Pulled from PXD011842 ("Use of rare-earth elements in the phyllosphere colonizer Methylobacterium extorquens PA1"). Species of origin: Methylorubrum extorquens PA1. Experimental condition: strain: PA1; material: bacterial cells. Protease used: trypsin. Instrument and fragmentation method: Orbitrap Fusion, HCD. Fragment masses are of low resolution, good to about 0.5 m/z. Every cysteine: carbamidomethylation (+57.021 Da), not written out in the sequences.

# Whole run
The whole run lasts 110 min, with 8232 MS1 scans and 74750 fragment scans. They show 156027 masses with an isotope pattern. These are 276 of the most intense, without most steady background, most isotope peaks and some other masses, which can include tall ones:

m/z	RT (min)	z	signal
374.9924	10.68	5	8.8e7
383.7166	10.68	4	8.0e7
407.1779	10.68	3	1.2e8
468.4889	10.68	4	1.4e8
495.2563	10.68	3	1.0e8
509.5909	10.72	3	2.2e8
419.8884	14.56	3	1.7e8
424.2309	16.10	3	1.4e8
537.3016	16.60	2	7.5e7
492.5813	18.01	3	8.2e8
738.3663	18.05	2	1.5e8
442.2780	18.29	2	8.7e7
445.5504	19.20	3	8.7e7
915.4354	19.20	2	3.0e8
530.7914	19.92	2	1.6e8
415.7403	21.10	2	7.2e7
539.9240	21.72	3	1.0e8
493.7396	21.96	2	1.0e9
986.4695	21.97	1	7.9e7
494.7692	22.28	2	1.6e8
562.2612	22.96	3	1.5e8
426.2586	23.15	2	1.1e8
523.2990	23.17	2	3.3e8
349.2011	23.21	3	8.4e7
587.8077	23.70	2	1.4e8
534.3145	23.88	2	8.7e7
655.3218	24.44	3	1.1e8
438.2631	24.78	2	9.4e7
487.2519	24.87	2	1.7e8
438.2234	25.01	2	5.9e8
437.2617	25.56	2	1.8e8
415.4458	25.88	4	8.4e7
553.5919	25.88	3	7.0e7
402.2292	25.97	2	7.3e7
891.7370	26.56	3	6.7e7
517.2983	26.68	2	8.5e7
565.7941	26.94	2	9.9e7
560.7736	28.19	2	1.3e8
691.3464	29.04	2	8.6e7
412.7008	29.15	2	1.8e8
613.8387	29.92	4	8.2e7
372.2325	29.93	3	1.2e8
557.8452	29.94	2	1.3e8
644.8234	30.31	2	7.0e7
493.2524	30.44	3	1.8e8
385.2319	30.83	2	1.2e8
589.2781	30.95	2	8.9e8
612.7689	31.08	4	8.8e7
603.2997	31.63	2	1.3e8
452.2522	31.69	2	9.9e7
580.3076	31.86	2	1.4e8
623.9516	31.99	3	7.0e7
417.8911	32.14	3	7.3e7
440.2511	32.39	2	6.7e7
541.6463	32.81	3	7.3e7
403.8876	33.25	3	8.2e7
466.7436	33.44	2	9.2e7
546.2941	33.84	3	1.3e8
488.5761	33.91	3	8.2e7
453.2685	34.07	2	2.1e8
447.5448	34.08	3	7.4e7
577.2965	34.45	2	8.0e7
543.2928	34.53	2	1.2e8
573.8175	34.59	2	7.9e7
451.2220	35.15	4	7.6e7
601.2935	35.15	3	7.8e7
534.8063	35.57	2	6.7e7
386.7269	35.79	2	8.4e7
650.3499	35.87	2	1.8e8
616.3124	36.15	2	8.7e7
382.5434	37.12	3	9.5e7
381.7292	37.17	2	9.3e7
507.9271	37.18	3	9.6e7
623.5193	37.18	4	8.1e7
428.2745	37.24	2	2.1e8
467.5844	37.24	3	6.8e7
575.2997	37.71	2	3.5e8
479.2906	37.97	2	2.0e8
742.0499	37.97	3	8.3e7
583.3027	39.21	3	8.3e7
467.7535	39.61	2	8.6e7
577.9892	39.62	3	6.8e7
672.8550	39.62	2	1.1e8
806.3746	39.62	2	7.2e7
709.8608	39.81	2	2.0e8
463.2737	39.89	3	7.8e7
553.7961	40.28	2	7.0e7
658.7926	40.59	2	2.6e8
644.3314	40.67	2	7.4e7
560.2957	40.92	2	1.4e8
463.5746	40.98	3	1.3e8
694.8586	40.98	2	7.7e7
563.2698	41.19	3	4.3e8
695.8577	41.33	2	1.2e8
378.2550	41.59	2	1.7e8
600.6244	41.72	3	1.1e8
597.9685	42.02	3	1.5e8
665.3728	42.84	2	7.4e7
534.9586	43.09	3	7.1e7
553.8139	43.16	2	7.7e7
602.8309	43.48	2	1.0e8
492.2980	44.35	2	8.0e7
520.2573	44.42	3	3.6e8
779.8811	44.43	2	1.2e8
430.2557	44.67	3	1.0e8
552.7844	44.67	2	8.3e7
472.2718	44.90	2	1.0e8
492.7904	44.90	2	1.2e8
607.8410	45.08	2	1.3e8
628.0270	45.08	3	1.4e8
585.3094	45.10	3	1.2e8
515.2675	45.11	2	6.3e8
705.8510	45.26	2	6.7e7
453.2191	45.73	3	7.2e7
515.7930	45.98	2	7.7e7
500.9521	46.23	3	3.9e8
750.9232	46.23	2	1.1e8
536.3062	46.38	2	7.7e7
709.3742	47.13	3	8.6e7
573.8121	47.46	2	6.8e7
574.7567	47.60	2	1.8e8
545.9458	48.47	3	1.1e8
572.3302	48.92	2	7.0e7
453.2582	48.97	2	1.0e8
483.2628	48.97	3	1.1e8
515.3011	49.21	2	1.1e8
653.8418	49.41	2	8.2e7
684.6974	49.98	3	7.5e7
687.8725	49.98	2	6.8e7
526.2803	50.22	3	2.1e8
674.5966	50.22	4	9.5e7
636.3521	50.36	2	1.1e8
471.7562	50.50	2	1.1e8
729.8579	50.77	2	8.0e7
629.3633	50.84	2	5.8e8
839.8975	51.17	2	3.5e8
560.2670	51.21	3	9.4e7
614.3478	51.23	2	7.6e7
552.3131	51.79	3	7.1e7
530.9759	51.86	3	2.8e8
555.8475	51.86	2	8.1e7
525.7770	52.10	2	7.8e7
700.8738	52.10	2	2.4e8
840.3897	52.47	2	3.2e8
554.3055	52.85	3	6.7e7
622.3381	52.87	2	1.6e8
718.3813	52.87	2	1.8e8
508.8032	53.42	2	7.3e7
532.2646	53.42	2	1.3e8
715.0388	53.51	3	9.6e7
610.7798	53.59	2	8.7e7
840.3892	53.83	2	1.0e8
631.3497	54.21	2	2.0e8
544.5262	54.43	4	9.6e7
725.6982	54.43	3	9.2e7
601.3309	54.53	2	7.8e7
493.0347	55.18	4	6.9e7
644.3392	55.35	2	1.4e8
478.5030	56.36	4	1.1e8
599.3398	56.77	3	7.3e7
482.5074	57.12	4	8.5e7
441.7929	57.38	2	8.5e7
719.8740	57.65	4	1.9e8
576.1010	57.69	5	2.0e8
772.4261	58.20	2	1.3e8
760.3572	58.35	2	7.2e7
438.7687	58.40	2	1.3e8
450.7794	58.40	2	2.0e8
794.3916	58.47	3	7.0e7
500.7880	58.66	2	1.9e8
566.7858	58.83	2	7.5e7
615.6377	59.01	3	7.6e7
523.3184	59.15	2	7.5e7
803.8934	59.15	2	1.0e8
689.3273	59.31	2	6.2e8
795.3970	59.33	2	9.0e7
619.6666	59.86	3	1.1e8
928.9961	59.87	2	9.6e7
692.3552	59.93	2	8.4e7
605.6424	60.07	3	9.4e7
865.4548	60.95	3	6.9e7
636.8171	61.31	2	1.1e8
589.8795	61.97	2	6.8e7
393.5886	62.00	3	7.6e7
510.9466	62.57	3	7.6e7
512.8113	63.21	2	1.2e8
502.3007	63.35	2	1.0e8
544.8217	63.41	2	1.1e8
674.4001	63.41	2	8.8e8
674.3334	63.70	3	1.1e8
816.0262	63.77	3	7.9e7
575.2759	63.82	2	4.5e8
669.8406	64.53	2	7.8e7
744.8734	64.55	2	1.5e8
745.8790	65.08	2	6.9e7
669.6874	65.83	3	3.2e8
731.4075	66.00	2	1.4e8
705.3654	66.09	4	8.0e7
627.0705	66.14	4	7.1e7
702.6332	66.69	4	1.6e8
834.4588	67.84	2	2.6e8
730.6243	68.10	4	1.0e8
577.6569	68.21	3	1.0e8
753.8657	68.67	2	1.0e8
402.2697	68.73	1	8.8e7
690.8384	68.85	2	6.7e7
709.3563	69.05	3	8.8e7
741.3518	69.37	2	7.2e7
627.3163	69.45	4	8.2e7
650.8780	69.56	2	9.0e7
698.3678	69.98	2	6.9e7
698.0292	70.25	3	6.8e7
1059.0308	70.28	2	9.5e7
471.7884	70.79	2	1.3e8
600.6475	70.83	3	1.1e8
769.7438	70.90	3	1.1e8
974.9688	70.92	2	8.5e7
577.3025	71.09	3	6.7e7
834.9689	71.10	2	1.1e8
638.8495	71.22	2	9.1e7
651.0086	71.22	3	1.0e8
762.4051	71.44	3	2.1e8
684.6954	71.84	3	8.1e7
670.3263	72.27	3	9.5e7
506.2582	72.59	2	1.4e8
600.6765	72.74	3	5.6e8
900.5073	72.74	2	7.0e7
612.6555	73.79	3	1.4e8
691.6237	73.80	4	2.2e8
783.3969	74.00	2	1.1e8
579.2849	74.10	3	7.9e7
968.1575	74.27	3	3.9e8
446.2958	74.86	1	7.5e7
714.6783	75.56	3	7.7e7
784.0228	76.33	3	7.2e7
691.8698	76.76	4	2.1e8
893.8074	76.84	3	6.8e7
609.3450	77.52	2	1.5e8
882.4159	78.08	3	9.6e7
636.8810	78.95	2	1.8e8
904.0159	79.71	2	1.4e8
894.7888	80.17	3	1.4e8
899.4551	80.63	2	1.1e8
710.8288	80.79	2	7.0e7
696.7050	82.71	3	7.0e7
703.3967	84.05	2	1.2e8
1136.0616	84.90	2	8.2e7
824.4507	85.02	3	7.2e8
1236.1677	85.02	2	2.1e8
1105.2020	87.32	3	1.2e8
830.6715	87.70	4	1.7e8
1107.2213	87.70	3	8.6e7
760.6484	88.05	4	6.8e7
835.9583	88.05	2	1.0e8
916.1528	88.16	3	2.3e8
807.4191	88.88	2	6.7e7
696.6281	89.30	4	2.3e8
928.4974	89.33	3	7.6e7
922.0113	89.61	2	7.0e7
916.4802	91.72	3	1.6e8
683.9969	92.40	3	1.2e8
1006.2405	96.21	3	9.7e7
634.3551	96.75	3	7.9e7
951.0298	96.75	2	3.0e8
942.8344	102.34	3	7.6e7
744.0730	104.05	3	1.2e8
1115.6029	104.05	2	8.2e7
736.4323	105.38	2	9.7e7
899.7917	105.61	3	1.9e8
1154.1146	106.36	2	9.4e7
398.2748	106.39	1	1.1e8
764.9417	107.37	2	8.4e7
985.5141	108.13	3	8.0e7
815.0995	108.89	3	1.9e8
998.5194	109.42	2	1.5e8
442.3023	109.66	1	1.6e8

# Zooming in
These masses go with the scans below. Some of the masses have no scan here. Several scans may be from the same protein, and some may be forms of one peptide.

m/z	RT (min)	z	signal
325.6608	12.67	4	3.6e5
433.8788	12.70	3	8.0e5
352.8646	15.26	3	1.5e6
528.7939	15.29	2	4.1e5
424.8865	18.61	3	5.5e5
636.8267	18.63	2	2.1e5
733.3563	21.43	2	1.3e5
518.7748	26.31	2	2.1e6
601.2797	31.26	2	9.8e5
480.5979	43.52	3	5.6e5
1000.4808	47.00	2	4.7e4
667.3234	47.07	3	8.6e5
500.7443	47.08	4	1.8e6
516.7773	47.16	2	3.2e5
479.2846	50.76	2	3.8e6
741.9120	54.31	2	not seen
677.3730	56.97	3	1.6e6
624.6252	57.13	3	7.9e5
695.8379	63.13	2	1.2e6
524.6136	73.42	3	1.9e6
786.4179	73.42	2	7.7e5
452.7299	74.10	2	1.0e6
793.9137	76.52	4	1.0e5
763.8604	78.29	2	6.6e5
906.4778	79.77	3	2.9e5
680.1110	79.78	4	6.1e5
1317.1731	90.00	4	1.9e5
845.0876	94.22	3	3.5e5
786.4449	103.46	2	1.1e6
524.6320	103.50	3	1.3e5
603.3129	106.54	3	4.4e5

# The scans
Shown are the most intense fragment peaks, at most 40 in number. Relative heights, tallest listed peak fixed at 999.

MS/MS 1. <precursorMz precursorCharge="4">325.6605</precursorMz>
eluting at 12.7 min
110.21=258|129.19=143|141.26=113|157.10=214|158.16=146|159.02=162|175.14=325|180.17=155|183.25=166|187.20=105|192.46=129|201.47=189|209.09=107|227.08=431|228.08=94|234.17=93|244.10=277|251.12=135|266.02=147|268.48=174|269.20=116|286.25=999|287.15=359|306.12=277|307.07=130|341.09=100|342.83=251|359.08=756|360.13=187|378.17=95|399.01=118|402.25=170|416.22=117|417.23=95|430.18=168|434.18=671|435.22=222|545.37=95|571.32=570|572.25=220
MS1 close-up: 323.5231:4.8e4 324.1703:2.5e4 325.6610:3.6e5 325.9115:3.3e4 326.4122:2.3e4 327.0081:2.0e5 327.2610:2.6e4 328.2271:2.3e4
Peaks accounted for: 286.25: y(4)++, 359.08: b(3), 434.18: y(3), 571.32: y(4), 227.08: b(2)-NH3, 175.14: y(1), 306.12: y(2), 244.10: b(2), 342.83: y(5)++, 435.22: y(3) iso1, 572.25: y(4) iso1, 157.10: y(1)-H2O, 360.13: b(3) iso1, 430.18: b(4), 180.17: b(3)++, 416.22: y(3)-H2O, 341.09: b(3)-H2O, 378.17: y(6)++
Best candidate: SRDADALHQMR
Probability: 0.99
From: CYTH and CHAD domain-containing protein (KEC54_17085, A0AAX3WC75, Methylorubrum extorquens)

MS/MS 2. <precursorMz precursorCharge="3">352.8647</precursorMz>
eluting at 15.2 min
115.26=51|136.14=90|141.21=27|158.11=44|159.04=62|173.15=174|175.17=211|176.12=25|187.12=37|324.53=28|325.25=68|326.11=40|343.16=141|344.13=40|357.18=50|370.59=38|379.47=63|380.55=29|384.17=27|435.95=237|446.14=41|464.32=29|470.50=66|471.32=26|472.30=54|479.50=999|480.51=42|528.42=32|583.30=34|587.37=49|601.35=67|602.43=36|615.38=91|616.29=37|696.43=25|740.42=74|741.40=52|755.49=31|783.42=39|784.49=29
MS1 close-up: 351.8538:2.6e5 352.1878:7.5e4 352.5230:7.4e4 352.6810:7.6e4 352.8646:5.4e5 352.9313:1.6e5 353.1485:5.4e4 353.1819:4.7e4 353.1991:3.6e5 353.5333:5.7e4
Peaks accounted for: 479.50: y(8)++, 435.95: y(7)++, 175.17: y(1), 343.16: y(3), 325.25: y(3)-H2O, 601.35: y(5), 379.47: y(6)++, 472.30: y(4), 158.11: y(1)-NH3, 187.12: b(2), 696.43: b(6)-H2O
Best candidate: VSLREEPAR
Probability: 0.99
From: CYTH and CHAD domain-containing protein (KEC54_17085, A0AAX3WC75, Methylorubrum extorquens)

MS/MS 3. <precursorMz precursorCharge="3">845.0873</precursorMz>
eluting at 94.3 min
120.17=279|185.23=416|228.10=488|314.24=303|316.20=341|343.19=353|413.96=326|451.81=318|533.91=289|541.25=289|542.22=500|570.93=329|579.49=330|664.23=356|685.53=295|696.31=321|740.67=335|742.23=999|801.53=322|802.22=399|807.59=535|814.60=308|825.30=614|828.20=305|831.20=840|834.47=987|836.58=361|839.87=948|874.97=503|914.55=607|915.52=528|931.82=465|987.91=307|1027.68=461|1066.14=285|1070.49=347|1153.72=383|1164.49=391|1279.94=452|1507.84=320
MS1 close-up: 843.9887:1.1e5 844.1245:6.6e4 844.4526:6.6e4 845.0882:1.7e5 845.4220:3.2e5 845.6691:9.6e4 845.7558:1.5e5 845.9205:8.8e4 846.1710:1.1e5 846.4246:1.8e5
Peaks accounted for: nothing assigned
Best candidate: no peptide assigned

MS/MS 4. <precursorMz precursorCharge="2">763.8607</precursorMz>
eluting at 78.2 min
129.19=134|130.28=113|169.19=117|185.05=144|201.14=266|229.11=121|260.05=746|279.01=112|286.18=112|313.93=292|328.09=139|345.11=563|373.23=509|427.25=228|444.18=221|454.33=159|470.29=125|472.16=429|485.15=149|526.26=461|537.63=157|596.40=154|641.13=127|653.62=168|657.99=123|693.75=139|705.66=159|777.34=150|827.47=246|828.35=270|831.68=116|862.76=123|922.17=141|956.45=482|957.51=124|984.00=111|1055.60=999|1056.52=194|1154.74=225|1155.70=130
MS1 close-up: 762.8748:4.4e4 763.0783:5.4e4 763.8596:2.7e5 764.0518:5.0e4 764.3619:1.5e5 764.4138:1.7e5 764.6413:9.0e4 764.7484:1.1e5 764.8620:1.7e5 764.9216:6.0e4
Peaks accounted for: 1055.60: y(9), 260.05: b(3), 345.11: a(4), 373.23: b(4), 956.45: y(8), 526.26: y(4), 472.16: b(5), 827.47: y(7), 1154.74: y(10), 444.18: a(5), 1056.52: y(9) iso1, 454.33: b(5)-H2O, 1155.70: y(10) iso1, 641.13: y(5), 957.51: y(8) iso1
Best candidate: SGDLVVEDADGFFR
Probability: 0.99
From: AMP-binding protein (KEC54_18830, A0AAX3WAI3, Methylorubrum extorquens)

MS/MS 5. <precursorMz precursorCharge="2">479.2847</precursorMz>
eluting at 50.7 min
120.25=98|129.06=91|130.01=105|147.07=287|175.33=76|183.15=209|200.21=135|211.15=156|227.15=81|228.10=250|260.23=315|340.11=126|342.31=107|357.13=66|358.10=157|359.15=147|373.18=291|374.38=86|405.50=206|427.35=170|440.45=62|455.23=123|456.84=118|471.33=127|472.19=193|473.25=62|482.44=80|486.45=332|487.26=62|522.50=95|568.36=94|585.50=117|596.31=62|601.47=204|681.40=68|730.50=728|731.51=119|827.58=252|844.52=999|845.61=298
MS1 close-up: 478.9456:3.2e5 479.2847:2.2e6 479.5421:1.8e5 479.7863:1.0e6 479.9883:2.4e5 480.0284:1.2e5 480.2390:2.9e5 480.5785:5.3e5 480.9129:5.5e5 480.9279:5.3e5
Peaks accounted for: 844.52: y(7), 730.50: y(6), 486.45: y(4), 260.23: y(2), 845.61: y(7) iso1, 373.18: y(3), 147.07: y(1), 827.58: y(7)-NH3, 228.10: b(2), 601.47: y(5), 472.19: b(4), 211.15: b(2)-NH3, 200.21: a(2), 340.11: b(3)-NH3, 455.23: b(4)-NH3, 731.51: y(6) iso1, 585.50: b(5), 568.36: b(5)-NH3, 129.06: y(1)-H2O, 681.40: b(6)-NH3, 357.13: b(3), 473.25: b(4) iso1, 487.26: y(4) iso1
Best candidate: INEDILLK
Probability: 0.99
From: CYTH and CHAD domain-containing protein (KEC54_17085, A0AAX3WC75, Methylorubrum extorquens)

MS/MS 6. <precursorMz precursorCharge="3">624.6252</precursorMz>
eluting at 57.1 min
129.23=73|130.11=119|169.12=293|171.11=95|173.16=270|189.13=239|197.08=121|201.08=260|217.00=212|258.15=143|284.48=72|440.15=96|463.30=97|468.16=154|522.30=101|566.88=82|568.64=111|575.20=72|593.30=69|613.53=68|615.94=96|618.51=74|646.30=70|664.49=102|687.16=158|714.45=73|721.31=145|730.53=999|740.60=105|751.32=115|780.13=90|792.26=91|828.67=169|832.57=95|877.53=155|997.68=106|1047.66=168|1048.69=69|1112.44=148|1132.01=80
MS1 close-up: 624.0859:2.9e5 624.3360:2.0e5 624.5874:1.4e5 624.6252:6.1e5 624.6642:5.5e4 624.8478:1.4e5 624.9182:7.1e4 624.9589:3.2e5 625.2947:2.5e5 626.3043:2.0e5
Peaks accounted for: 730.53: y(13)++, 189.13: a(2), 217.00: b(2), 828.67: y(15)++, 1112.44: y(10), 721.31: y(13)-H2O++, 197.08: y(3)++, 751.32: y(7), 997.68: y(9), 740.60: b(14)++, 664.49: y(6), 522.30: y(4), 780.13: y(14)++, 575.20: y(5)-H2O, 646.30: y(6)-H2O, 593.30: y(5)
Best candidate: SEPVPLHDDMSAAEAFR
Probability: 0.99
From: CYTH and CHAD domain-containing protein (KEC54_17085, A0AAX3WC75, Methylorubrum extorquens)

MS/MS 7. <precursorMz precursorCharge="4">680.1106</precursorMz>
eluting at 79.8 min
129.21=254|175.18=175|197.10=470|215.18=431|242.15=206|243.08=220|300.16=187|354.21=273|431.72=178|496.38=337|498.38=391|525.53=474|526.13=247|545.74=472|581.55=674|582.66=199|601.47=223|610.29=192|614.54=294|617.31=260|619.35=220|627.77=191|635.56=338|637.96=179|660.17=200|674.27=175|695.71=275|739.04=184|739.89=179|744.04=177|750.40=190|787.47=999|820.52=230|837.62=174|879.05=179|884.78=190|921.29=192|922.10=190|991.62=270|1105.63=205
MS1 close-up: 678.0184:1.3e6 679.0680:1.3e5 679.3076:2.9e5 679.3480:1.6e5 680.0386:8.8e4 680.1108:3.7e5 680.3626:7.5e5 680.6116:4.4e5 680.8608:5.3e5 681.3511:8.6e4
Peaks accounted for: 787.47: y(14)++, 581.55: y(10)++, 525.53: y(14)+++, 545.74: y(9)++, 215.18: a(2), 498.38: y(4), 635.56: y(5), 496.38: y(8)++, 695.71: y(12)++, 354.21: b(3)-H2O, 991.62: y(8), 243.08: b(2), 750.40: y(6), 739.04: y(13)++, 637.96: y(11)++, 175.18: y(1), 837.62: b(7)-H2O
Best candidate: EIELKLECEPSDLAVLQDHPLLR
Probability: 0.99
From: CYTH and CHAD domain-containing protein (KEC54_17085, A0AAX3WC75, Methylorubrum extorquens)

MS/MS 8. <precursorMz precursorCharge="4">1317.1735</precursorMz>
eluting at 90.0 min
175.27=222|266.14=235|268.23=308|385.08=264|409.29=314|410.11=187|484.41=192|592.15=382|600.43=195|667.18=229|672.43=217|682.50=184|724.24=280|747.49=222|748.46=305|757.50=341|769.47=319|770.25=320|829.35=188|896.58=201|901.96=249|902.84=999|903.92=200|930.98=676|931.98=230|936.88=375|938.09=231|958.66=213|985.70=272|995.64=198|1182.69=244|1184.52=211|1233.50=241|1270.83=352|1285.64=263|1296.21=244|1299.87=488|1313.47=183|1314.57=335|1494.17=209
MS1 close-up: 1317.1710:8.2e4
Peaks accounted for: nothing assigned
Best candidate: unassigned

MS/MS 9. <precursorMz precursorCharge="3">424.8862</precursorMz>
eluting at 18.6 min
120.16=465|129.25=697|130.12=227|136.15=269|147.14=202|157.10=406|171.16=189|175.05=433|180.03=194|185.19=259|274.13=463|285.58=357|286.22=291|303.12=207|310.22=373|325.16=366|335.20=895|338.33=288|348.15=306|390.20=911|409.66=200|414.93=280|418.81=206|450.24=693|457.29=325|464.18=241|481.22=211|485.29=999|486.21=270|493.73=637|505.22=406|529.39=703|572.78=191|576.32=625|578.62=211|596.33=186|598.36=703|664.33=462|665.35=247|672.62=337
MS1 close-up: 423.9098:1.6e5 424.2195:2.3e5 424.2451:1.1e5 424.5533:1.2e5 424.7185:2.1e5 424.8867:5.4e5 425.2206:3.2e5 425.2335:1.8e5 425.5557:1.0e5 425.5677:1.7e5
Peaks accounted for: 485.29: b(4), 390.20: y(4), 598.36: b(5), 576.32: y(6), 175.05: y(1), 505.22: y(5), 157.10: y(1)-H2O, 348.15: b(3), 286.22: y(3)-NH3, 338.33: y(7)++, 486.21: b(4) iso1, 303.12: y(3)
Best candidate: [Gln->pyro-Glu]-QVHHIVADSGAR
Probability: 0.99
From: AMP-binding protein (KEC54_18830, A0AAX3WAI3, Methylorubrum extorquens)

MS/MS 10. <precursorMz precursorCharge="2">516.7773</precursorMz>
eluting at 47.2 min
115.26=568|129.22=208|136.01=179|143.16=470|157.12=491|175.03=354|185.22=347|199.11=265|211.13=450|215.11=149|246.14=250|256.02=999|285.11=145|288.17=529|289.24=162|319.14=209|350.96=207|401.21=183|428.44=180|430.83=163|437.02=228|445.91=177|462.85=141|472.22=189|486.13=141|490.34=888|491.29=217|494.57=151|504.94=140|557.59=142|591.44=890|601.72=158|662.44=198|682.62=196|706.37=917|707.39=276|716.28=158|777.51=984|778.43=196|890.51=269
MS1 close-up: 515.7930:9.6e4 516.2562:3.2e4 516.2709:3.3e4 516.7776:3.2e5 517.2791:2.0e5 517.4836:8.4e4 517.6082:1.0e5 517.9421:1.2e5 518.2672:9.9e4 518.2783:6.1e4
Peaks accounted for: 256.02: b(3), 777.51: y(7), 706.37: y(6), 591.44: y(5), 490.34: y(4), 115.26: a(2), 157.12: y(1)-H2O, 143.16: b(2), 175.03: y(1), 707.39: y(6) iso1, 890.51: y(8), 246.14: y(2), 491.29: y(4) iso1, 778.43: y(7) iso1, 472.22: y(4)-H2O or y(9)-H2O++, 445.91: y(8)++
Best candidate: AALADTPFAR
Probability: 0.99
From: CYTH and CHAD domain-containing protein (KEC54_17085, A0AAX3WC75, Methylorubrum extorquens)

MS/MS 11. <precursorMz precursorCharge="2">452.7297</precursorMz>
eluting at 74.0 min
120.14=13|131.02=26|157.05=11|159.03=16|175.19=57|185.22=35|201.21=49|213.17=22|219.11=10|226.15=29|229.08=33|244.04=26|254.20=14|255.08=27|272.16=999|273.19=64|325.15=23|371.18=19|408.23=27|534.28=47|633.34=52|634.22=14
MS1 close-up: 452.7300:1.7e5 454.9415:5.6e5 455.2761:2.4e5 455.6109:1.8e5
Peaks accounted for: nothing assigned
Best candidate: none found

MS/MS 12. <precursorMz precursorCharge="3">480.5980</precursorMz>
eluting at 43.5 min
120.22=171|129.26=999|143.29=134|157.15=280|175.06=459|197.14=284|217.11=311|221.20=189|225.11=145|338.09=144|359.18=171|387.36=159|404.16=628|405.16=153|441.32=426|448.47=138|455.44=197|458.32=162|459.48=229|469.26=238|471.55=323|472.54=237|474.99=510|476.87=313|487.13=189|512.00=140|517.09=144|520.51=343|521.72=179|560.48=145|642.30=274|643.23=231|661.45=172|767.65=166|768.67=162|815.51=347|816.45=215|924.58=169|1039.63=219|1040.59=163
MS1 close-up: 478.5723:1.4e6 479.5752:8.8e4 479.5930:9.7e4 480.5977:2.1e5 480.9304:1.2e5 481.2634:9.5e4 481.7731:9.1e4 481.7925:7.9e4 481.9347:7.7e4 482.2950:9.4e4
Peaks accounted for: 129.26: a(2), 404.16: y(4), 474.99: prec-H2O+++, 175.06: y(1), 815.51: y(8), 520.51: y(10)++, 476.87: y(9)++, 157.15: b(2), 642.30: y(12)++, 1039.63: y(10), 816.45: y(8) iso1, 1040.59: y(10) iso1, 405.16: y(4) iso1
Best candidate: GVMLSHANLIAGTR
Probability: 0.99
From: AMP-binding protein (KEC54_18830, A0AAX3WAI3, Methylorubrum extorquens)

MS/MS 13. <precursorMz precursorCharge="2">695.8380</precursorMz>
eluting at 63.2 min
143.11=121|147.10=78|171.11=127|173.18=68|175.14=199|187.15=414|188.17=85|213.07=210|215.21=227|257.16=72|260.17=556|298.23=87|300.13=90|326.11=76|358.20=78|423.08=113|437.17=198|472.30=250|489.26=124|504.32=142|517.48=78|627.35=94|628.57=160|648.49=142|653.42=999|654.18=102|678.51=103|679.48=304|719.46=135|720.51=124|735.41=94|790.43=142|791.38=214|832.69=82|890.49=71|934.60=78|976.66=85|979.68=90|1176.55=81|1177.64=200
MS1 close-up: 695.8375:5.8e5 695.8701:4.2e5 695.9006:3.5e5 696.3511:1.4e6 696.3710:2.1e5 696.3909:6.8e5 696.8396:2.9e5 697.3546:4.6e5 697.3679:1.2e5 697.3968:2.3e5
Peaks accounted for: 187.15: a(2), 215.21: b(2), 175.14: y(1), 790.43: y(6), 627.35: y(5), 976.66: y(8), 1176.55: y(10)
Best candidate: TIAESVYSAYMR
Probability: 0.90
From: Uncharacterized protein (KEC54_18510, A0A1P8QRT5, Methylorubrum extorquens)

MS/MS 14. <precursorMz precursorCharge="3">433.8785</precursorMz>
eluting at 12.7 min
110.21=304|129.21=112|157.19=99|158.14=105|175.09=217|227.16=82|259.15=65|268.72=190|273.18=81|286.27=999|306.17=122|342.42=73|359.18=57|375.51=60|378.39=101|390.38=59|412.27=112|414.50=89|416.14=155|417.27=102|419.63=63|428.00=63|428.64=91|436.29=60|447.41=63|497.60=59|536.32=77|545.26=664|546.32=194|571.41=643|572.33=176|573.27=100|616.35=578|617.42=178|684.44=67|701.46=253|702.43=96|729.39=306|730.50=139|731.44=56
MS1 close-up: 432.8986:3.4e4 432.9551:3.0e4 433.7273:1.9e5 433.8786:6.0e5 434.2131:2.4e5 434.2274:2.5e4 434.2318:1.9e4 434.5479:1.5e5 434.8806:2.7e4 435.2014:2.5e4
Same neutral mass as scan 1, at another charge and at about the same time. Shared peaks include scan 1's b(3), y(1), y(2), y(4), y(4)++ and y(6)++.
Peaks accounted for: 286.27: y(4)++, 545.26: b(5), 571.41: y(4), 616.35: b(6), 729.39: b(7), 110.21: H immonium, 175.09: y(1), 546.32: b(5) iso1, 617.42: b(6) iso1, 572.33: y(4) iso1, 416.14: y(3)-H2O, 730.50: b(7) iso1, 306.17: y(2), 412.27: b(4)-H2O, 158.14: y(1)-NH3, 378.39: y(6)++, 157.19: y(1)-H2O, 227.16: b(2)-NH3, 273.18: b(5)++, 684.44: y(5), 428.00: prec-H2O+++, 359.18: b(3)
Best candidate: SRDADALHQMR
Probability: 0.99
From: CYTH and CHAD domain-containing protein (KEC54_17085, A0AAX3WC75, Methylorubrum extorquens)

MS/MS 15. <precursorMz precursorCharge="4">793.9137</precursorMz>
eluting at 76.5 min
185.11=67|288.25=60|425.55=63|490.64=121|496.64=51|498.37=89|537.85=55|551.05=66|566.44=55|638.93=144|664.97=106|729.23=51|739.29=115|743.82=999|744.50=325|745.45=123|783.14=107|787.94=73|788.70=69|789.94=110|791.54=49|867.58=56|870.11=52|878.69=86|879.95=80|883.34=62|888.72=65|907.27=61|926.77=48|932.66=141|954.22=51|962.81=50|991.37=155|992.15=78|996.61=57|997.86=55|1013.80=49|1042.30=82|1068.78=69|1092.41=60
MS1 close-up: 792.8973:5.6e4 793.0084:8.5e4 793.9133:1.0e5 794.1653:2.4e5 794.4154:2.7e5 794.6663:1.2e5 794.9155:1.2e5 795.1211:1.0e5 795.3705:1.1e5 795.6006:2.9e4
Compared with scan 7, the neutral mass is about 455.21 Da heavier. The peaks in common include scan 7's y(4), y(8)++ and y(13)++.
Peaks accounted for: 739.29: y(13)++, 783.14: y(20)+++, 664.97: y(17)+++, 498.37: y(4), 878.69: y(7), 1042.30: b(18)++, 1068.78: b(9), 185.11: b(2)-H2O, 288.25: y(2), 996.61: y(17)++, 496.64: y(8)++, 791.54: b(13)-H2O++
Best candidate: SDPREIELKLECEPSDLAVLQDHPLLR
Probability: 0.98
From: CYTH and CHAD domain-containing protein (KEC54_17085, A0AAX3WC75, Methylorubrum extorquens)

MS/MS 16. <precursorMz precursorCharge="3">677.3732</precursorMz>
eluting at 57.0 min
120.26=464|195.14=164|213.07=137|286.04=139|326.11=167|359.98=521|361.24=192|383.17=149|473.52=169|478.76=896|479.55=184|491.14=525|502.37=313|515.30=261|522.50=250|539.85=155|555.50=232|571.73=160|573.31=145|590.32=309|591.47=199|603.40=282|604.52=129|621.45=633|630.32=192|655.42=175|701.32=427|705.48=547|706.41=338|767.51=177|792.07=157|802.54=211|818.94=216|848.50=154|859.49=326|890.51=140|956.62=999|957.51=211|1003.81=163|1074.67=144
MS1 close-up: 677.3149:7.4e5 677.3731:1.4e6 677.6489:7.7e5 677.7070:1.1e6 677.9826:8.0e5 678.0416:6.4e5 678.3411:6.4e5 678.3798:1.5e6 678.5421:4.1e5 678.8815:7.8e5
Peaks accounted for: 956.62: y(9), 478.76: y(9)++, 621.45: b(6), 705.48: y(14)++, 359.98: b(7)++, 701.32: y(6) or b(15)++, 859.49: y(8), 502.37: b(10)++, 603.40: b(6)-H2O, 515.30: y(4), 522.50: b(5), 957.51: y(9) iso1, 802.54: y(7), 630.32: y(5), 1003.81: b(10), 1074.67: b(11), 890.51: y(18)++, 604.52: b(6)-H2O iso1
Best candidate: IHAVTVPVEGAPGTADVLQR
Probability: 0.99
From: AMP-binding protein (KEC54_18830, A0AAX3WAI3, Methylorubrum extorquens)

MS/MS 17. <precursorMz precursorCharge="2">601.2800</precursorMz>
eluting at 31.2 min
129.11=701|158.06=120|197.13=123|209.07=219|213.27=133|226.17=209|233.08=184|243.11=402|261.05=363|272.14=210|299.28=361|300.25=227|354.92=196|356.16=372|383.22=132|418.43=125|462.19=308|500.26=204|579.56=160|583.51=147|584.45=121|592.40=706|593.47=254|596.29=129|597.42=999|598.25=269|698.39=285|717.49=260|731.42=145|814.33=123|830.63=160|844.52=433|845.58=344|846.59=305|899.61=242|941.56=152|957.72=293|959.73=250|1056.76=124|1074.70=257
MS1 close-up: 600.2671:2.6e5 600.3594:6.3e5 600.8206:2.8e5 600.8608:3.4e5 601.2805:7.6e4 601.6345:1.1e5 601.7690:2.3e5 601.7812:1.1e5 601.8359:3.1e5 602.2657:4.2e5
Peaks accounted for: 597.42: y(5), 592.40: prec-H2O++, 243.11: b(2)-H2O, 261.05: b(2), 299.28: y(5)++, 698.39: y(6), 598.25: y(5) iso1, 272.14: y(2)-H2O, 500.26: y(4), 233.08: a(2), 941.56: y(8), 158.06: y(1)-NH3
Best candidate: MEQDTPPLDR
Probability: 0.90
From: Uncharacterized protein (KEC54_18510, A0A1P8QRT5, Methylorubrum extorquens)

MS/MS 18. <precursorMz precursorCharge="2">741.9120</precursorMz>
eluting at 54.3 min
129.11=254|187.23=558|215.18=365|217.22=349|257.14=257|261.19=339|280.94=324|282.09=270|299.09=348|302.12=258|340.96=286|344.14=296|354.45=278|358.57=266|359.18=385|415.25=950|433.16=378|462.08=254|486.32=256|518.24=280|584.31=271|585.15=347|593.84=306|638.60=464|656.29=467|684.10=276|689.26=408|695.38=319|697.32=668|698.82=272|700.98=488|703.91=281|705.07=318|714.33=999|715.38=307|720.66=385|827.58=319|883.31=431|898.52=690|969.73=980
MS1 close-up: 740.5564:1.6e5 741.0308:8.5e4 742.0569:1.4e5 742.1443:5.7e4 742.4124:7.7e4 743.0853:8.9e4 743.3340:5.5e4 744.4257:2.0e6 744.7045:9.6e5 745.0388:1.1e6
Peaks accounted for: 714.33: y(7), 969.73: y(10), 415.25: y(4) or b(4), 898.52: y(9), 187.23: a(2), 656.29: b(7), 215.18: b(2), 585.15: b(6), 827.58: y(8), 715.38: y(7) iso1, 344.14: b(3), 486.32: a(5), 129.11: y(1)-H2O
Best candidate: TIEAVAALPTTPNGK
Probability: 0.99
From: AMP-binding protein (KEC54_18830, A0AAX3WAI3, Methylorubrum extorquens)

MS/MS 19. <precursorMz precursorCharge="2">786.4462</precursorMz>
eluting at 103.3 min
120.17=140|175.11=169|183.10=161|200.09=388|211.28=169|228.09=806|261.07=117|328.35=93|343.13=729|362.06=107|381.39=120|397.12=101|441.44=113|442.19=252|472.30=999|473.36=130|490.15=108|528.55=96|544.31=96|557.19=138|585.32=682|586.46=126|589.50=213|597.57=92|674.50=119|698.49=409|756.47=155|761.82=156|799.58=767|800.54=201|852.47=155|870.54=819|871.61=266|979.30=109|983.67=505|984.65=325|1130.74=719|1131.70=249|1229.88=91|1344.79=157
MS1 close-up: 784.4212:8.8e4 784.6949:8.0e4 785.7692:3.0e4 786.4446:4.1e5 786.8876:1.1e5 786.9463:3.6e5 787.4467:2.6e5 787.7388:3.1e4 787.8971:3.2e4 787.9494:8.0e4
Peaks accounted for: 472.30: y(4), 870.54: y(8), 228.09: b(2), 799.58: y(7), 343.13: b(3), 1130.74: y(10), 585.32: y(5), 983.67: y(9), 698.49: y(6), 200.09: a(2), 984.65: y(9) iso1, 871.61: y(8) iso1, 442.19: b(4), 1131.70: y(10) iso1, 589.50: b(5), 800.54: y(7) iso1, 175.11: y(1), 211.28: b(2)-NH3, 1344.79: y(12), 852.47: y(8)-H2O, 756.47: b(7)-NH3, 120.17: F immonium, 473.36: y(4) iso1, 586.46: y(5) iso1, 674.50: a(6), 1229.88: y(11)
Best candidate: NLDVFLATILPAER
Probability: 0.99
From: CYTH and CHAD domain-containing protein (KEC54_17085, A0AAX3WC75, Methylorubrum extorquens)

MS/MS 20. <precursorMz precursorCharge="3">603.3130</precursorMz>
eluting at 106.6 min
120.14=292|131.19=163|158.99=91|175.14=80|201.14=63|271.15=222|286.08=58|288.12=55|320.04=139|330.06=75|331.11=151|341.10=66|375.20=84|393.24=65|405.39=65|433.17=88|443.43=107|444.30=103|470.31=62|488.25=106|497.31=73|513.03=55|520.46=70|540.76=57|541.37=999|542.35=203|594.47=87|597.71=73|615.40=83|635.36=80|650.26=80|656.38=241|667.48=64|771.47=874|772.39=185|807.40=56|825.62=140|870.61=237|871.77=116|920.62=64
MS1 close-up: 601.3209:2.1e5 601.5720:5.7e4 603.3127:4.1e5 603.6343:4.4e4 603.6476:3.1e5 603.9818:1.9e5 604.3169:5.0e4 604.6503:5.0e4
Peaks accounted for: 541.37: y(5), 771.47: y(7), 120.14: F immonium, 656.38: y(6), 870.61: y(8), 271.15: y(5)++, 542.35: y(5) iso1, 772.39: y(7) iso1, 131.19: a(2), 331.11: y(3), 825.62: y(15)++, 871.77: y(8) iso1, 488.25: b(5)-H2O, 158.99: b(2), 375.20: b(4)-H2O, 635.36: b(6)-H2O, 175.14: y(1), 393.24: b(4), 540.76: y(10)-H2O++, 807.40: b(8)-H2O, 288.12: b(3)-H2O
Best candidate: SAFSLFGDLVDDPLGVR
Probability: 0.99
From: CYTH and CHAD domain-containing protein (KEC54_17085, A0AAX3WC75, Methylorubrum extorquens)

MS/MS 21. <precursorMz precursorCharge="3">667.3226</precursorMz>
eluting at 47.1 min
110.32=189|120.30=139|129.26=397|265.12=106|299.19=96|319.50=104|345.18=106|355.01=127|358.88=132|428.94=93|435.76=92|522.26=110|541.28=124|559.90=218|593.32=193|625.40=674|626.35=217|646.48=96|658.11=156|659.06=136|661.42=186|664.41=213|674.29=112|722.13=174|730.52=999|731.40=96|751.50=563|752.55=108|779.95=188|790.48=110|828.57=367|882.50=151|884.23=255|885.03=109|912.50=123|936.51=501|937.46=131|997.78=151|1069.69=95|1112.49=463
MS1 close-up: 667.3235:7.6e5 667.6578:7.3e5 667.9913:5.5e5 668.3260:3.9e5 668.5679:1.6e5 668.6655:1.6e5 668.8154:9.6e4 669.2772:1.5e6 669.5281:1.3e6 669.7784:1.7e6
Relative to scan 6, this peptide measures about 128.09 Da heavier. Shared peaks include that scan's y(4), y(5), y(6), y(10), y(13)++, y(14)++ and y(15)++. Moved by the same mass: that scan's b(2) to 345.18 (b(3) here).
Peaks accounted for: 730.52: y(13)++, 625.40: y(11)++ or b(11)++, 751.50: b(7) or y(7), 936.51: y(17)++, 1112.49: y(10), 828.57: y(15)++, 559.90: b(10)++, 664.41: y(6), 593.32: y(5), 779.95: y(14)++, 661.42: prec-H2O+++, 882.50: y(8), 541.28: b(5), 522.26: y(4), 345.18: b(3), 646.48: y(6)-H2O
Best candidate: KSEPVPLHDDMSAAEAFR
Probability: 0.99
From: CYTH and CHAD domain-containing protein (KEC54_17085, A0AAX3WC75, Methylorubrum extorquens)

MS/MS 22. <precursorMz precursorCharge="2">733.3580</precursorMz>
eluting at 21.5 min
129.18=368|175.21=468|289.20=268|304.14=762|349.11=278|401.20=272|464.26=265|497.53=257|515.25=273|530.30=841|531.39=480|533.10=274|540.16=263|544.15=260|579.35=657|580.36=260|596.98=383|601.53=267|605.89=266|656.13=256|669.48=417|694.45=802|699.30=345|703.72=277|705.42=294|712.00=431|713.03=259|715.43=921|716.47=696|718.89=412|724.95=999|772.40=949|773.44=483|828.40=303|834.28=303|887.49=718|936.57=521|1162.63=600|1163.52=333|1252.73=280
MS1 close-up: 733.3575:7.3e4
Peaks accounted for: 772.40: y(6), 530.30: y(4), 694.45: b(6), 304.14: y(2), 887.49: y(7), 579.35: b(5), 1162.63: b(10), 936.57: b(8), 773.44: y(6) iso1, 175.21: y(1), 1163.52: b(10) iso1, 1252.73: y(10), 464.26: b(4), 580.36: b(5) iso1
Best candidate: GRHLDDLEPEER
Probability: 0.99
From: CYTH and CHAD domain-containing protein (KEC54_17085, A0AAX3WC75, Methylorubrum extorquens)

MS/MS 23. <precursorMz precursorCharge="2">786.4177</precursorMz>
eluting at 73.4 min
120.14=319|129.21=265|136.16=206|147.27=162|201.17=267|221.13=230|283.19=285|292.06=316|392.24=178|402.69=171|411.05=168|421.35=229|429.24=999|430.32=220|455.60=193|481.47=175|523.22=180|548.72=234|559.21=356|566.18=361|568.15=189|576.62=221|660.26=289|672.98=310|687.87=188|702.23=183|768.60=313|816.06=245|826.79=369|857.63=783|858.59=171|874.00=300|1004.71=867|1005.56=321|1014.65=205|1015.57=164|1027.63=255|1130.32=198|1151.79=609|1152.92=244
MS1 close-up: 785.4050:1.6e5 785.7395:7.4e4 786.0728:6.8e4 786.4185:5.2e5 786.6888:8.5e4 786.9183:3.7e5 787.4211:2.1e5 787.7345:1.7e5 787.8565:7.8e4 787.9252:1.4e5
Peaks accounted for: 429.24: y(4), 1004.71: y(9), 857.63: y(8), 1151.79: y(10), 1005.56: y(9) iso1, 120.14: F immonium, 292.06: b(3), 129.21: y(1)-H2O, 1152.92: y(10) iso1, 221.13: b(2), 421.35: b(4), 576.62: y(5) or y(10)++, 430.32: y(4) iso1, 568.15: b(5), 858.59: y(8) iso1, 147.27: y(1)
Best candidate: YGAEFFAPLFPGKK
Probability: 0.99
From: CYTH and CHAD domain-containing protein (KEC54_17085, A0AAX3WC75, Methylorubrum extorquens)

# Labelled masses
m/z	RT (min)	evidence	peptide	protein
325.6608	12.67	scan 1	SRDADALHQMR	CYTH and CHAD domain-containing protein (A0AAX3WC75)
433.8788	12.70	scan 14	SRDADALHQMR	CYTH and CHAD domain-containing protein (A0AAX3WC75)
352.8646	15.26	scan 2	VSLREEPAR	CYTH and CHAD domain-containing protein (A0AAX3WC75)
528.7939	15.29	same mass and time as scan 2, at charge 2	VSLREEPAR	CYTH and CHAD domain-containing protein (A0AAX3WC75)
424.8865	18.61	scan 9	[Gln->pyro-Glu]-QVHHIVADSGAR	AMP-binding protein (A0AAX3WAI3)
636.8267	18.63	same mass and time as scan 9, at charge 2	[Gln->pyro-Glu]-QVHHIVADSGAR	AMP-binding protein (A0AAX3WAI3)
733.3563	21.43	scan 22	GRHLDDLEPEER	CYTH and CHAD domain-containing protein (A0AAX3WC75)
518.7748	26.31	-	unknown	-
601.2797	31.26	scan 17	MEQDTPPLDR	Uncharacterized protein (A0A1P8QRT5)
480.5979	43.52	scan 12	GVMLSHANLIAGTR	AMP-binding protein (A0AAX3WAI3)
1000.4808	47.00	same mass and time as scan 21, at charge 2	KSEPVPLHDDMSAAEAFR	CYTH and CHAD domain-containing protein (A0AAX3WC75)
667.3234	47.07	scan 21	KSEPVPLHDDMSAAEAFR	CYTH and CHAD domain-containing protein (A0AAX3WC75)
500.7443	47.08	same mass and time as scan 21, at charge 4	KSEPVPLHDDMSAAEAFR	CYTH and CHAD domain-containing protein (A0AAX3WC75)
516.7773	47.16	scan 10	AALADTPFAR	CYTH and CHAD domain-containing protein (A0AAX3WC75)
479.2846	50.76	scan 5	INEDILLK	CYTH and CHAD domain-containing protein (A0AAX3WC75)
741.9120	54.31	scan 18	TIEAVAALPTTPNGK	AMP-binding protein (A0AAX3WAI3)
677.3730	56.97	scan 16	IHAVTVPVEGAPGTADVLQR	AMP-binding protein (A0AAX3WAI3)
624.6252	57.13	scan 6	SEPVPLHDDMSAAEAFR	CYTH and CHAD domain-containing protein (A0AAX3WC75)
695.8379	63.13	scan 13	TIAESVYSAYMR	Uncharacterized protein (A0A1P8QRT5)
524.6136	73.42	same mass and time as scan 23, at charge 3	YGAEFFAPLFPGKK	CYTH and CHAD domain-containing protein (A0AAX3WC75)
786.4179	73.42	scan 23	YGAEFFAPLFPGKK	CYTH and CHAD domain-containing protein (A0AAX3WC75)
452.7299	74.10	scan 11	unknown	-
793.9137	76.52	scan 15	SDPREIELKLECEPSDLAVLQDHPLLR	CYTH and CHAD domain-containing protein (A0AAX3WC75)
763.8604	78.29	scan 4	SGDLVVEDADGFFR	AMP-binding protein (A0AAX3WAI3)
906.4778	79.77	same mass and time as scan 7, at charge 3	EIELKLECEPSDLAVLQDHPLLR	CYTH and CHAD domain-containing protein (A0AAX3WC75)
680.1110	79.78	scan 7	EIELKLECEPSDLAVLQDHPLLR	CYTH and CHAD domain-containing protein (A0AAX3WC75)
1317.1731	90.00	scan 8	unknown	-
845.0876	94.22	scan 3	unknown	-
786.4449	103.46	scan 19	NLDVFLATILPAER	CYTH and CHAD domain-containing protein (A0AAX3WC75)
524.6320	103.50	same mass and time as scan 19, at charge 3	NLDVFLATILPAER	CYTH and CHAD domain-containing protein (A0AAX3WC75)
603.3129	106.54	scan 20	SAFSLFGDLVDDPLGVR	CYTH and CHAD domain-containing protein (A0AAX3WC75)

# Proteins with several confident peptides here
- Scans 1, 2, 5, 6, 7, 10, 14, 15, 19, 20, 21, 22 and 23: 12 peptides of CYTH and CHAD domain-containing protein (KEC54_17085, A0AAX3WC75, Methylorubrum extorquens). These scans cover residues 2-28, 95-104, 207-224, 236-254, 262-278, 295-308, 369-377, 395-406 and 418-431 of its 512 residues.
- Scans 4, 9, 12, 16 and 18: 5 peptides of AMP-binding protein (KEC54_18830, A0AAX3WAI3, Methylorubrum extorquens). These scans cover residues 90-101, 162-175, 383-396, 444-463 and 476-490 of its 505 residues.
- Scans 13 and 17: 2 peptides of Uncharacterized protein (KEC54_18510, A0A1P8QRT5, Methylorubrum extorquens). These scans cover residues 1-10 and 14-25 of its 100 residues.